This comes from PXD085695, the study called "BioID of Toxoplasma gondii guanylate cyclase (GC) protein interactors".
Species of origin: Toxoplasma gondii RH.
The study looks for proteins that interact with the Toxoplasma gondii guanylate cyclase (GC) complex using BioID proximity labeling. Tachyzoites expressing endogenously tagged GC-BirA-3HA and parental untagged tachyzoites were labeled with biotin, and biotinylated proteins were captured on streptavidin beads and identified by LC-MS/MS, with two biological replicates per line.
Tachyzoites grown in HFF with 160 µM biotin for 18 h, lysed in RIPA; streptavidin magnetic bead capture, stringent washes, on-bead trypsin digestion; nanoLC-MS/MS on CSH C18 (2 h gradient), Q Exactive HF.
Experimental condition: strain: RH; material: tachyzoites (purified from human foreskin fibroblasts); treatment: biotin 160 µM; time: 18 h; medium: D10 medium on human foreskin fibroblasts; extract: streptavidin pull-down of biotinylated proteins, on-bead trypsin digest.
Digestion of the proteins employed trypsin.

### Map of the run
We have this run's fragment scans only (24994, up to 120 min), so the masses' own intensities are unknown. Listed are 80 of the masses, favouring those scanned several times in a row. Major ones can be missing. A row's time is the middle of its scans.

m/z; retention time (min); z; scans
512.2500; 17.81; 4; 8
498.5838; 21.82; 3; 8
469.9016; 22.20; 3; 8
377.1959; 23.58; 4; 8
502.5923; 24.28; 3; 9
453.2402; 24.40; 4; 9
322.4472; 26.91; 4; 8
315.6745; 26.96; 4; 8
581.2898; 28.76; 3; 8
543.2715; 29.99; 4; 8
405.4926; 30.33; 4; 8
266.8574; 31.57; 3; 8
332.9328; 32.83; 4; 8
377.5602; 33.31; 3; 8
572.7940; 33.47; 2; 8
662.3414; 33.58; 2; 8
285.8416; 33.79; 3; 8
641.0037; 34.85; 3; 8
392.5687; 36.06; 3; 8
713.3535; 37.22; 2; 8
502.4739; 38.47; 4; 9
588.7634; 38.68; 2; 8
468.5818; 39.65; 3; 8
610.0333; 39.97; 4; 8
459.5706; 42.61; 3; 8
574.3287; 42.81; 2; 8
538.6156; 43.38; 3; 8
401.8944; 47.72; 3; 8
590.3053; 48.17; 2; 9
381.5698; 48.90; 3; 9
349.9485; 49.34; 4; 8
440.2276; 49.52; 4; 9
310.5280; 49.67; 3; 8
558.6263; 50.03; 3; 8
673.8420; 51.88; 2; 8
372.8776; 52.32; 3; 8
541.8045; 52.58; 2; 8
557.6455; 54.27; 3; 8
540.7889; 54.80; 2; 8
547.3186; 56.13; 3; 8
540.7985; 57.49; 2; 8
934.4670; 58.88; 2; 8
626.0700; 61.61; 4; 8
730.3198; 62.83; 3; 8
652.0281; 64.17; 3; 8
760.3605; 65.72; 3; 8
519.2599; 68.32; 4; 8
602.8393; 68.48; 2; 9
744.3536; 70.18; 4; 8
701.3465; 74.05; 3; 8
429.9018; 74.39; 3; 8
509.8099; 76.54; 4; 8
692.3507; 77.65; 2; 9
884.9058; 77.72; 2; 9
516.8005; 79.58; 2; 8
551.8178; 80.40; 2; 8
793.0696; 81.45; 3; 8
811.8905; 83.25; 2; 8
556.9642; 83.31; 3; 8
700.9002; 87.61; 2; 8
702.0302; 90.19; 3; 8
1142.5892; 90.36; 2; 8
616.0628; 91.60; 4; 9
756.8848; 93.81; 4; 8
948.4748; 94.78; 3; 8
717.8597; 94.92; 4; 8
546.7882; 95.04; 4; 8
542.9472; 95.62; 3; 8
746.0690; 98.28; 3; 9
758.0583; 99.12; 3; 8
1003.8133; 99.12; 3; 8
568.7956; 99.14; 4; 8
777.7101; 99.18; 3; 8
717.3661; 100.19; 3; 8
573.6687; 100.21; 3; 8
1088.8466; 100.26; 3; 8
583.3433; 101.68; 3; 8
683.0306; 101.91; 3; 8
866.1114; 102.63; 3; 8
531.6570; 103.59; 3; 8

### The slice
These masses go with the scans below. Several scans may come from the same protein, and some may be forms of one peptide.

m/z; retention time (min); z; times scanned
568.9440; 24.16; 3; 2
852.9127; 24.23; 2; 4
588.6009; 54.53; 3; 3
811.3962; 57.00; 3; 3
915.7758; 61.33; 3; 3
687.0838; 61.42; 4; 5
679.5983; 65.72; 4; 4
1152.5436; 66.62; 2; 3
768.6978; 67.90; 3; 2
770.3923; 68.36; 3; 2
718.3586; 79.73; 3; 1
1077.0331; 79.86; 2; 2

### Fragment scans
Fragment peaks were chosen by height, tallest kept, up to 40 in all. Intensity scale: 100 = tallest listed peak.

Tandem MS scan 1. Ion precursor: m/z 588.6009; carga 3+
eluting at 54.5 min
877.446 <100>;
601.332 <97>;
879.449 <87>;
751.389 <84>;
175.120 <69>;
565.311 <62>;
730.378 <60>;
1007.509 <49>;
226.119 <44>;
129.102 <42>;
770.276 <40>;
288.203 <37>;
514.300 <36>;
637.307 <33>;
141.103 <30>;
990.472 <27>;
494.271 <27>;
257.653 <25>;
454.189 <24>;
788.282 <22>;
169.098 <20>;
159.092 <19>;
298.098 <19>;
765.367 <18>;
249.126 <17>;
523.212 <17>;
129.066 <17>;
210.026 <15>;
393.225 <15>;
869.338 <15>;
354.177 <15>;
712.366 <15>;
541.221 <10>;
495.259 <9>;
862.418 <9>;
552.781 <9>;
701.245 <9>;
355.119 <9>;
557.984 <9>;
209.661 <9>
Candidate: C[Carbamidomethyl]HGVSC[Carbamidomethyl]SVFESPELR (high, 99%)
Marked peaks:
175.120	y1
257.653	y4++
288.203	y2
298.098	b2
355.119	b3
454.189	b4
514.300	y4
523.212	b5-H2O
541.221	b5
601.332	y5
701.245	b6
712.366	y6-H2O
730.378	y6
770.276	b7-H2O
788.282	b7
869.338	b8-H2O
877.446	y7

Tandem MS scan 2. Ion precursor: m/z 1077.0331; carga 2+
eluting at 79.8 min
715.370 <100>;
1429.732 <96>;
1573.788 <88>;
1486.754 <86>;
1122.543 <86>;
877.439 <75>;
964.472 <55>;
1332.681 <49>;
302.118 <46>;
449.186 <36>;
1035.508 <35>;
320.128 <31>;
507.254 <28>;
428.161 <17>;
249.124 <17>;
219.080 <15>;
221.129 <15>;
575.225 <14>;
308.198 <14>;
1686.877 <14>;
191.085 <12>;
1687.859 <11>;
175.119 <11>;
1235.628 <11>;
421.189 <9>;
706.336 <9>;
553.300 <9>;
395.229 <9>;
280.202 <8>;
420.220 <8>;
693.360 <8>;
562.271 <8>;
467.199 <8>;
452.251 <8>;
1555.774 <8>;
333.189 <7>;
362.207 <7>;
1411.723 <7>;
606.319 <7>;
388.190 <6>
Candidate: SMTFLSGPPISASPSSVSSSAR (high, 99%)
Marked peaks:
175.119	y1
191.085	a2
219.080	b2
221.129	internal-TF-CO
249.124	internal-TF
302.118	b3-H2O
308.198	internal-PPI
320.128	b3
333.189	y3
362.207	internal-TFL
395.229	internal-PPIS
420.220	y4
449.186	b4-H2O
467.199	b4
507.254	y5
553.300	internal-PPISAS
562.271	b5-H2O
606.319	y6
693.360	y7
715.370	y15++
877.439	y9
964.472	y10
1035.508	y11
1122.543	y12
1235.628	y13
1332.681	y14
1411.723	y15-H2O
1429.732	y15
1486.754	y16
1555.774	y17-H2O
1573.788	y17
1686.877	y18

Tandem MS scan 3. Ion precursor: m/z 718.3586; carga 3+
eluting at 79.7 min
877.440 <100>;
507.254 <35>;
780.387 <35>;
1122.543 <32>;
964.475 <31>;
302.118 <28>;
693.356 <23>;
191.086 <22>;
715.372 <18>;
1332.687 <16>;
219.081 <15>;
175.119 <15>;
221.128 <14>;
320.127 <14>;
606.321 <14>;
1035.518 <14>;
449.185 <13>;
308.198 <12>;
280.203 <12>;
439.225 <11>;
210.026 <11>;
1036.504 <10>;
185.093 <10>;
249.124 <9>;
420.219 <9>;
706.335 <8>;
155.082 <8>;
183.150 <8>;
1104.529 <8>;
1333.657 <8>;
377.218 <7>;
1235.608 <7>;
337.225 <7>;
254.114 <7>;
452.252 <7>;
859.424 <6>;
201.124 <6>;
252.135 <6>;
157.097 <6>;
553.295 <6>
Same neutral mass as scan 2, in a different charge state and at about the same time. Recurring here: scan 2's y6, y7, y9, y10, y11, y12, y14 and y15++.
Candidate: SMTFLSGPPISASPSSVSSSAR (high, 99%)
Marked peaks:
155.082	internal-GP
157.097	internal-SP-CO
175.119	y1
185.093	internal-SP
191.086	a2
201.124	internal-LS
219.081	b2
221.128	internal-TF-CO
249.124	internal-TF
252.135	internal-GPP
302.118	b3-H2O
308.198	internal-PPI
320.127	b3
420.219	y4
439.225	y9++
449.185	b4-H2O
507.254	y5
606.321	y6
693.356	y7
706.335	b7-H2O
715.372	y15++
780.387	y8
859.424	y9-H2O
877.440	y9
964.475	y10
1035.518	y11
1104.529	y12-H2O
1122.543	y12
1332.687	y14

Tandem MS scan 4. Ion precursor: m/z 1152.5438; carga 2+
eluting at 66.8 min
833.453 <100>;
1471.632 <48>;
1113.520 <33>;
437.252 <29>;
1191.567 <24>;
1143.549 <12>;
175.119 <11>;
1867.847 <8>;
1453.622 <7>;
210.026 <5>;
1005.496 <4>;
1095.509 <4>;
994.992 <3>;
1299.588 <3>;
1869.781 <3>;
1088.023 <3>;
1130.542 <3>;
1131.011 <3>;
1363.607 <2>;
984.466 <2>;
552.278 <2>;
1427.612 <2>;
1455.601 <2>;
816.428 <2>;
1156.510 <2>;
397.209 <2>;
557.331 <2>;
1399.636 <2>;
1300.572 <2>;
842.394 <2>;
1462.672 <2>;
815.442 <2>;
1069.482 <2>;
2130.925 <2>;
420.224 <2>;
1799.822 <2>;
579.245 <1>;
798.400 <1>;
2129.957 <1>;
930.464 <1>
Candidate: EGEATPTRVGDGEGDPLADYVR (fairly high, 90%)
Marked peaks:
175.119	y1
397.209	internal-DPLA
420.224	y3-NH3
437.252	y3
552.278	y4
815.442	y7-H2O
816.428	y7-NH3
833.453	y7
842.394	b8
930.464	y8-H2O
994.992	y19++
1005.496	y9
1088.023	y21++
1095.509	b11-H2O
1113.520	b11
1143.549	p-H2O++
1191.567	y11
1299.588	b13
1363.607	y13
1453.622	b15-H2O
1462.672	y14
1471.632	b15
1867.847	b19
2129.957	b21

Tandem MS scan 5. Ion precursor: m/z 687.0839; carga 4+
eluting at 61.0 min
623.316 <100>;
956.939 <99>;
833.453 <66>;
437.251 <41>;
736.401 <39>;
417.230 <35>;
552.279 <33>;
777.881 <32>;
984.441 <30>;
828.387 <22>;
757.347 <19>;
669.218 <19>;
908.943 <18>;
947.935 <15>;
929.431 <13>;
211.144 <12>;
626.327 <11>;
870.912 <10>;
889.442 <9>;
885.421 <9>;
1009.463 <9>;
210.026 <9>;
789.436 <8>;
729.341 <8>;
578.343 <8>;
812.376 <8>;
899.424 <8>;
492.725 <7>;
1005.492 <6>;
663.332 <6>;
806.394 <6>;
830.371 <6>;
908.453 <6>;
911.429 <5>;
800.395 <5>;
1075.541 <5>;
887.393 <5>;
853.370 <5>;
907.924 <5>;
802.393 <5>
Relative to scan 4, the neutral mass is about 441.23 Da heavier. The peaks in common include that scan's y3, y4 and y7.
Candidate: VGEREGEATPTRVGDGEGDPLADYVR (fairly high, 90%)
Marked peaks:
211.144	internal-PL
417.230	y7++
437.251	y3
552.279	y4
623.316	y5
626.327	internal-PTRVGD
736.401	y6
757.347	b7
777.881	b15++
800.395	a8
806.394	b16++
828.387	b8
833.453	y7
870.912	b17++
899.424	b18++
908.943	y17++
911.429	b9-H2O
929.431	b9
947.935	b19-H2O++
956.939	b19++
1009.463	b10-NH3

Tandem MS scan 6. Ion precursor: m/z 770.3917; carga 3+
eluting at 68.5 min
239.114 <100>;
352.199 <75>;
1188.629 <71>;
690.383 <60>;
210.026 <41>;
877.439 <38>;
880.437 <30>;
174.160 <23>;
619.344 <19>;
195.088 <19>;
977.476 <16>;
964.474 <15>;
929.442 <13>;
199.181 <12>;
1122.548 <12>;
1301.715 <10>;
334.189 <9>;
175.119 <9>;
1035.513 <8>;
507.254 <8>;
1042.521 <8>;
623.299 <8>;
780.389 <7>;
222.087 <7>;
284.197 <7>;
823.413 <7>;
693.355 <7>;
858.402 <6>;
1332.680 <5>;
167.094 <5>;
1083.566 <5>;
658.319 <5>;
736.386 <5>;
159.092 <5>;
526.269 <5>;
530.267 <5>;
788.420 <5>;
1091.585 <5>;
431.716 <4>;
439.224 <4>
Against scan 3, this peptide measures about 156.10 Da heavier. The peaks in common include scan 3's y7, y8, y9, y9++, y10, y11, y12 and y14.
Candidate: RSMTFLSGPPISASPSSVSSSAR (high, 99%)
Marked peaks:
175.119	y1
431.716	b8-H2O++
439.224	y9++
507.254	y5
623.299	b5
693.355	y7
736.386	b6
780.389	y8
823.413	b7
877.439	y9
880.437	b8
964.474	y10
1035.513	y11
1122.548	y12
1332.680	y14
Likely interfering peptide: THLPGFVEQAEALK/2 at m/z 770.41, with b2 239.114, b3 352.199, y7 788.420, y11 1188.629, y12 1301.715

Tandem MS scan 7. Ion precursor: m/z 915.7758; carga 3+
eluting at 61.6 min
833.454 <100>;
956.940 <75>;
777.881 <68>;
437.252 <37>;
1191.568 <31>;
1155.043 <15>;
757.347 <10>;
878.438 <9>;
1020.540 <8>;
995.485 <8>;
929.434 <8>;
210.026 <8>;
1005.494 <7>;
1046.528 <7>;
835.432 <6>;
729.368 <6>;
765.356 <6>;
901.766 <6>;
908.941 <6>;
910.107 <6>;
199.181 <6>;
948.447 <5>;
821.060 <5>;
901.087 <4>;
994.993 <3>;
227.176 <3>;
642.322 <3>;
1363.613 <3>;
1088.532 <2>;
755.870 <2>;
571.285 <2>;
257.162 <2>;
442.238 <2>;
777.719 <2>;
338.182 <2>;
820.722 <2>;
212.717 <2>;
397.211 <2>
The same neutral mass as scan 5, at another charge. The peaks in common include that scan's b7, b9, b15++, b19++, y3, y7 and y17++.
Candidate: VGEREGEATPTRVGDGEGDPLADYVR (fairly high, 90%)
Marked peaks:
257.162	y2-NH3
397.211	internal-DPLA
437.252	y3
442.238	b4
571.285	b5
642.322	b12++
757.347	b7
777.881	b15++
833.454	y7
908.941	y17++
910.107	p-NH3+++
929.434	b9
956.940	b19++
994.993	y19++
1005.494	y9
1088.532	b22-H2O++
1155.043	b23++
1191.568	y11
1363.613	y13

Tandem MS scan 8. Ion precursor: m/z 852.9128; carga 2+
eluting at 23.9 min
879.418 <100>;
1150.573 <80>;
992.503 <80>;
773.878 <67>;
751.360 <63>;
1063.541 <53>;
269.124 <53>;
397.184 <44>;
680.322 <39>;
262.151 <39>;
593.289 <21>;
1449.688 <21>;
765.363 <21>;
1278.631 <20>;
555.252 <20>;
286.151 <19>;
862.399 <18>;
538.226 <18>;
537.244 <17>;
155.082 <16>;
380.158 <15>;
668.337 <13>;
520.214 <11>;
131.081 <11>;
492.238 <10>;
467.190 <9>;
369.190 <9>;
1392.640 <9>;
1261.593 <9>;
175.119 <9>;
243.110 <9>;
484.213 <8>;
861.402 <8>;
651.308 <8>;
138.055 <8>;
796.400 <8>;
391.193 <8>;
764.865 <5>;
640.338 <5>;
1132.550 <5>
Candidate: SAPGNQSAIQASTTESR (high, 99%)
Marked peaks:
131.081	a2
155.082	internal-PG
175.119	y1
243.110	internal-NQ
262.151	y2
269.124	internal-PGN
391.193	y3
397.184	internal-PGNQ
484.213	internal-PGNQS
492.238	y4
537.244	b6-H2O
538.226	b6-NH3
555.252	b6
593.289	y5
680.322	y6
751.360	y7
764.865	y15-H2O++
765.363	y15-NH3++
773.878	y15++
861.402	y8-H2O
862.399	y8-NH3
879.418	y8
992.503	y9
1063.541	y10
1150.573	y11
1261.593	y12-NH3
1278.631	y12
1449.688	y14

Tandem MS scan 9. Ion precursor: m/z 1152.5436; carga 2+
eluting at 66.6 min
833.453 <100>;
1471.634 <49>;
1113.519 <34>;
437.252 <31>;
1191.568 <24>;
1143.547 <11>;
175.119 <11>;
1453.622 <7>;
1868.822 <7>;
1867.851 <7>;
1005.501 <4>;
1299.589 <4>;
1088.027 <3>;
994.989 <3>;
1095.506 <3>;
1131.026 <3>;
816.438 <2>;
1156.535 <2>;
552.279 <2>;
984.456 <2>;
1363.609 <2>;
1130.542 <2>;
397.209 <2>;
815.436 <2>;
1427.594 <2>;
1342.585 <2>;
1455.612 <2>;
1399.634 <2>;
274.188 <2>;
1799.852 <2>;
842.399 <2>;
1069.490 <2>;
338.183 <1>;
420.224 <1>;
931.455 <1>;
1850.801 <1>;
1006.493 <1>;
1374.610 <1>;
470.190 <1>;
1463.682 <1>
Same precursor as scan 4 and at about the same time. The peaks in common include scan 4's y3, y4, y7, y9, y11, y13, y19++ and y21++.
Candidate: EGEATPTRVGDGEGDPLADYVR (high, 99%)
Marked peaks:
175.119	y1
274.188	y2
397.209	internal-DPLA
420.224	y3-NH3
437.252	y3
470.190	b5-H2O
552.279	y4
815.436	y7-H2O
833.453	y7
842.399	b8
931.455	y8-NH3
994.989	y19++
1005.501	y9
1088.027	y21++
1095.506	b11-H2O
1113.519	b11
1143.547	p-H2O++
1191.568	y11
1299.589	b13
1363.609	y13
1453.622	b15-H2O
1471.634	b15
1799.852	y17-NH3
1850.801	b19-NH3

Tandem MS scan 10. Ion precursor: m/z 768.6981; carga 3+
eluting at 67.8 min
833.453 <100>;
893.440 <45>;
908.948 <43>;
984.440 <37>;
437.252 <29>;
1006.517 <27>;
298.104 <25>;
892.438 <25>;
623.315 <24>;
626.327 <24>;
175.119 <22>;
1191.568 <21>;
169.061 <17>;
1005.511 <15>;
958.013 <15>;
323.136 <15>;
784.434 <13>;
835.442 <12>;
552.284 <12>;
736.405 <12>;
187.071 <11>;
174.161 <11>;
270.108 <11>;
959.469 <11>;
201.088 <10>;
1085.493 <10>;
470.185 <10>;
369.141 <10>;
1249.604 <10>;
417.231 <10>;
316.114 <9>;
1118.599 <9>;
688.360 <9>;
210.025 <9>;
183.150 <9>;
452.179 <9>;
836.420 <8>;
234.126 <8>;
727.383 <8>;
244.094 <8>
Same neutral mass as scan 9, at another charge. Shared peaks include that scan's y1, y3, y4, y7, y9 and y11.
Candidate: EGEATPTRVGDGEGDPLADYVR (high, 99%)
Marked peaks:
169.061	b2-H2O
175.119	y1
187.071	b2
201.088	internal-EA
244.094	internal-GEG
270.108	internal-GDP
298.104	b3-H2O
316.114	b3
369.141	b4-H2O
417.231	y7++
437.252	y3
470.185	b5-H2O
552.284	y4
623.315	y5
626.327	internal-PTRVGD
736.405	y6
833.453	y7
908.948	y17++
959.469	y18++
1005.511	y9
1191.568	y11

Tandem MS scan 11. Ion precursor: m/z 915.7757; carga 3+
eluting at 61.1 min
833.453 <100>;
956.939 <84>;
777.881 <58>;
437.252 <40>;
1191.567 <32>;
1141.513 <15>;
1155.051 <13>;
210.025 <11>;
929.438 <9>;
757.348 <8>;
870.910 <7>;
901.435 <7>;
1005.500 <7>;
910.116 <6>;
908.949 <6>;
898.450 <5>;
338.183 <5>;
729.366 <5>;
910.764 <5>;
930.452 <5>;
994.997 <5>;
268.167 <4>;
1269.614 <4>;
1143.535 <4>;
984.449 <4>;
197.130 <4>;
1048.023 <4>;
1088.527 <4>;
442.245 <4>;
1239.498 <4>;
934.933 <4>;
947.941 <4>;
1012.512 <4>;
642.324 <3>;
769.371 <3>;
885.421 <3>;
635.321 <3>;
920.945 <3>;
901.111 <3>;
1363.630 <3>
The same precursor as scan 7 and at about the same time. Shared peaks include that scan's b23++, y3, y7, y9, y11, y13, y17++ and y19++.
Candidate: VGEREGEATPTRVGDGEGDPLADYVR (fairly high, 90%)
Marked peaks:
437.252	y3
442.245	b4
642.324	b12++
757.348	b7
769.371	b15-NH3++
777.881	b15++
833.453	y7
870.910	b17++
901.435	a9
908.949	y17++
910.116	p-NH3+++
929.438	b9
947.941	b19-H2O++
956.939	b19++
994.997	y19++
1005.500	y9
1088.527	b22-H2O++
1143.535	y22-H2O++
1155.051	b23++
1191.567	y11
1363.630	y13

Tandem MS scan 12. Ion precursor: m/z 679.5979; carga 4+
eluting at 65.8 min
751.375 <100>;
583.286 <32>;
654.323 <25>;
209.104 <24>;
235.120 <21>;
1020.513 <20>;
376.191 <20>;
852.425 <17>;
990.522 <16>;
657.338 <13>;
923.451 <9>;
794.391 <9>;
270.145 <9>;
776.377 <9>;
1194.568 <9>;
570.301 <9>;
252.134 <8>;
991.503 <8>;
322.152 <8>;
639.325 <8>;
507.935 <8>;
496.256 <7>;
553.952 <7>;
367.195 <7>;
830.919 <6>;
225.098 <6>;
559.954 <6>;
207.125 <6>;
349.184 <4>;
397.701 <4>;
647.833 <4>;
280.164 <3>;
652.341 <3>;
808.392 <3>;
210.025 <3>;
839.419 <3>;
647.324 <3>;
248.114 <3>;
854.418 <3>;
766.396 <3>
Candidate: HATFLSHPVPHSPLSSPATPASFSSR (high, 99%)
Marked peaks:
207.125	internal-HP-CO
209.104	b2
225.098	internal-SH
235.120	internal-HP
252.134	internal-PAT-H2O
270.145	internal-PAT
322.152	internal-SHP
349.184	y3
376.191	y7++
397.701	b7++
496.256	y4
507.935	b14+++
570.301	b5
583.286	y5
639.325	b6-H2O
647.324	b12-H2O++
654.323	y6
657.338	b6
751.375	y7
766.396	a7
776.377	b7-H2O
794.391	b7
852.425	y8
923.451	y9
990.522	b9
1020.513	y10
1194.568	y12

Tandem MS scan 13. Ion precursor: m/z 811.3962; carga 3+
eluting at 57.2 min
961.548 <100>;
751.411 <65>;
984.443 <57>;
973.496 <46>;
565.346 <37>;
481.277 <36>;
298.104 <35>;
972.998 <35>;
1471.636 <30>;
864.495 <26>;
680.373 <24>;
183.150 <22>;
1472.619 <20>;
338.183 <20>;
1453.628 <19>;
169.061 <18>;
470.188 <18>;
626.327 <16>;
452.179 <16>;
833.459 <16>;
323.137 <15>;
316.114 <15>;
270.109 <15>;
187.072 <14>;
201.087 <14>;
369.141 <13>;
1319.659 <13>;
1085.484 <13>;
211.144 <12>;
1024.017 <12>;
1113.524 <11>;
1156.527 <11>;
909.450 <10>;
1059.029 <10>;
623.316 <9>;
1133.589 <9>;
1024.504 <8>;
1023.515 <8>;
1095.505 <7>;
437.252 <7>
Relative to scan 4, this peptide measures about 128.09 Da heavier. Shared peaks include scan 4's b11 and b15. Shifted by that mass: that scan's y3 to 565.346 (y4 here), y4 to 680.373 (y5 here), y7 to 961.548 (y8 here), y9 to 1133.589 (y10 here), y11 to 1319.659 (y12 here).
Candidate: EGEATPTRVGDGEGDPLADYVRK (high, 99%)
Marked peaks:
169.061	b2-H2O
183.150	internal-PL-CO
187.072	b2
201.087	internal-EA
211.144	internal-PL
270.109	internal-GDP
298.104	b3-H2O
316.114	b3
369.141	b4-H2O
470.188	b5-H2O
481.277	y8++
565.346	y4
623.316	y11-NH3++
626.327	internal-PTRVGD
680.373	y5
751.411	y6
864.495	y7
961.548	y8
972.998	y18++
973.496	y18++ iso1
1023.515	y19++
1024.017	y19++ iso1
1059.029	y20++
1095.505	b11-H2O
1113.524	b11
1133.589	y10
1319.659	y12
1453.628	b15-H2O
1471.636	b15

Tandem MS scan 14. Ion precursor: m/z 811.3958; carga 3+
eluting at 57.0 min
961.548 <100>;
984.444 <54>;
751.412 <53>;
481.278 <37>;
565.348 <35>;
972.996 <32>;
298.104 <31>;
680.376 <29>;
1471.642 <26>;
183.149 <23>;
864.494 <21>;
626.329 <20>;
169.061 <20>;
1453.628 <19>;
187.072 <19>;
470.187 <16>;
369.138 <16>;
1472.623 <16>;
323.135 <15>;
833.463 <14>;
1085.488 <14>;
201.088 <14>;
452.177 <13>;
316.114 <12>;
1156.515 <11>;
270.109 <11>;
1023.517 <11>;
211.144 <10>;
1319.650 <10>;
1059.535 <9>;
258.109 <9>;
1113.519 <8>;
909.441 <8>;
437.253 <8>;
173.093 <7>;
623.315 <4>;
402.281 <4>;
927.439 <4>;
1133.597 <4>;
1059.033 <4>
Same precursor as scan 13 and at about the same time. Shared peaks include that scan's y7, y8, y8++, y10, y12, y18++, y19++ and y20++.
Candidate: EGEATPTRVGDGEGDPLADYVRK (high, 99%)
Marked peaks:
169.061	b2-H2O
173.093	internal-AT
183.149	internal-PL-CO
187.072	b2
201.088	internal-EA
211.144	internal-PL
258.109	internal-GEA
270.109	internal-GDP
298.104	b3-H2O
316.114	b3
369.138	b4-H2O
402.281	y3
470.187	b5-H2O
481.278	y8++
565.348	y4
623.315	y11-NH3++
626.329	internal-PTRVGD
680.376	y5
751.412	y6
864.494	y7
961.548	y8
972.996	y18++
1023.517	y19++
1059.033	y20++
1059.535	y9-NH3
1113.519	b11
1133.597	y10
1319.650	y12
1453.628	b15-H2O
1471.642	b15

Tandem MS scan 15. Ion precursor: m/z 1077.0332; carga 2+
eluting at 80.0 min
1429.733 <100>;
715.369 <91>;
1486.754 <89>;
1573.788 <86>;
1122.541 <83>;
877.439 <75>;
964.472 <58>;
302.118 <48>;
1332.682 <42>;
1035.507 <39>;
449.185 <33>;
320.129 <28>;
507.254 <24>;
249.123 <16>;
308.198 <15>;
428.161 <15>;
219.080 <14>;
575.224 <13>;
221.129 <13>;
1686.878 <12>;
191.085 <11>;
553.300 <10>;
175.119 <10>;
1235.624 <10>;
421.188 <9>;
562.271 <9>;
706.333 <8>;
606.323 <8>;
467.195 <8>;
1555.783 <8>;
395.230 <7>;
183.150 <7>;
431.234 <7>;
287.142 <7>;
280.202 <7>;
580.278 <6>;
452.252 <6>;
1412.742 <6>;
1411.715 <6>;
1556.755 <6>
The same precursor as scan 2 and at about the same time. The peaks in common include that scan's y12, y13, y14, y15, y15++, y16, y17 and y18.
Candidate: SMTFLSGPPISASPSSVSSSAR (high, 99%)
Marked peaks:
175.119	y1
191.085	a2
219.080	b2
221.129	internal-TF-CO
249.123	internal-TF
302.118	b3-H2O
308.198	internal-PPI
320.129	b3
395.230	internal-PPIS
449.185	b4-H2O
467.195	b4
507.254	y5
553.300	internal-PPISAS
562.271	b5-H2O
580.278	b5
606.323	y6
715.369	y15++
877.439	y9
964.472	y10
1035.507	y11
1122.541	y12
1235.624	y13
1332.682	y14
1411.715	y15-H2O
1429.733	y15
1486.754	y16
1555.783	y17-H2O
1556.755	y17-NH3
1573.788	y17
1686.878	y18

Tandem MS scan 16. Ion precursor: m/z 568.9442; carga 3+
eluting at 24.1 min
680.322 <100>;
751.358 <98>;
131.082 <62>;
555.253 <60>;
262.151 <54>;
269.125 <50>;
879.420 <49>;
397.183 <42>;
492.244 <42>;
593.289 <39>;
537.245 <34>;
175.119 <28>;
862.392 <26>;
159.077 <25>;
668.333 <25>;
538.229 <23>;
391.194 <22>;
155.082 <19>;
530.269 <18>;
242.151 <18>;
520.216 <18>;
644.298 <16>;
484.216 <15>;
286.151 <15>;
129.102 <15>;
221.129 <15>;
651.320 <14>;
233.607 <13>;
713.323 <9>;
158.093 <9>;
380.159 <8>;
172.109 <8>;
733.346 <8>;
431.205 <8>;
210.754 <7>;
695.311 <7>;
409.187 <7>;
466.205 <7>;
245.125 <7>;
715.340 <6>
The same neutral mass as scan 8, in a different charge state and at about the same time. Recurring here: that scan's y1, y2, y3, y4, y5, y6, y7 and y8.
Candidate: SAPGNQSAIQASTTESR (high, 99%)
Marked peaks:
131.082	a2
155.082	internal-PG
158.093	y1-NH3
159.077	b2
175.119	y1
242.151	internal-IQ
245.125	y2-NH3
262.151	y2
269.125	internal-PGN
391.194	y3
397.183	internal-PGNQ
409.187	b5-H2O
431.205	y8-H2O++
484.216	internal-PGNQS
492.244	y4
537.245	b6-H2O
538.229	b6-NH3
555.253	b6
593.289	y5
680.322	y6
695.311	b8-H2O
713.323	b8
733.346	y7-H2O
751.358	y7
862.392	y8-NH3
879.420	y8

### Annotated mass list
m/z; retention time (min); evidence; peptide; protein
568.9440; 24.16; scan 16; SAPGNQSAIQASTTESR; Acetyl-CoA carboxylase ACC1 (A0A7J6KFZ0)
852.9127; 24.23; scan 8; SAPGNQSAIQASTTESR; Acetyl-CoA carboxylase ACC1 (A0A7J6KFZ0)
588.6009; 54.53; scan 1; C[Carbamidomethyl]HGVSC[Carbamidomethyl]SVFESPELR; Acetyl-CoA carboxylase ACC1 (A0A7J6KFZ0)
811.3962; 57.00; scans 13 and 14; EGEATPTRVGDGEGDPLADYVRK; Acetyl-CoA carboxylase ACC1 (A0A7J6KFZ0)
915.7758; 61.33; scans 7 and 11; VGEREGEATPTRVGDGEGDPLADYVR; Acetyl-CoA carboxylase ACC1 (A0A7J6KFZ0)
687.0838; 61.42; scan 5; VGEREGEATPTRVGDGEGDPLADYVR; Acetyl-CoA carboxylase ACC1 (A0A7J6KFZ0)
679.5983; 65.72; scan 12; HATFLSHPVPHSPLSSPATPASFSSR; Acetyl-CoA carboxylase ACC1 (A0A7J6KFZ0)
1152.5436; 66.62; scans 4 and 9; EGEATPTRVGDGEGDPLADYVR; Acetyl-CoA carboxylase ACC1 (A0A7J6KFZ0)
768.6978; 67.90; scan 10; EGEATPTRVGDGEGDPLADYVR; Acetyl-CoA carboxylase ACC1 (A0A7J6KFZ0)
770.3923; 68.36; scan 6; RSMTFLSGPPISASPSSVSSSAR; Acetyl-CoA carboxylase ACC1 (A0A7J6KFZ0)
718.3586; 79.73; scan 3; SMTFLSGPPISASPSSVSSSAR; Acetyl-CoA carboxylase ACC1 (A0A7J6KFZ0)
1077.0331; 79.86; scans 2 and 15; SMTFLSGPPISASPSSVSSSAR; Acetyl-CoA carboxylase ACC1 (A0A7J6KFZ0)

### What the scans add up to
- Scans 1, 2, 3, 4, 5, 6, 7, 8, 9, 10, 11, 12, 13, 14, 15 and 16: 8 peptides of Acetyl-CoA carboxylase ACC1 (TGRH88_000360, A0A7J6KFZ0). These scans cover residues 192-214 and 235-319 of its 2600 residues.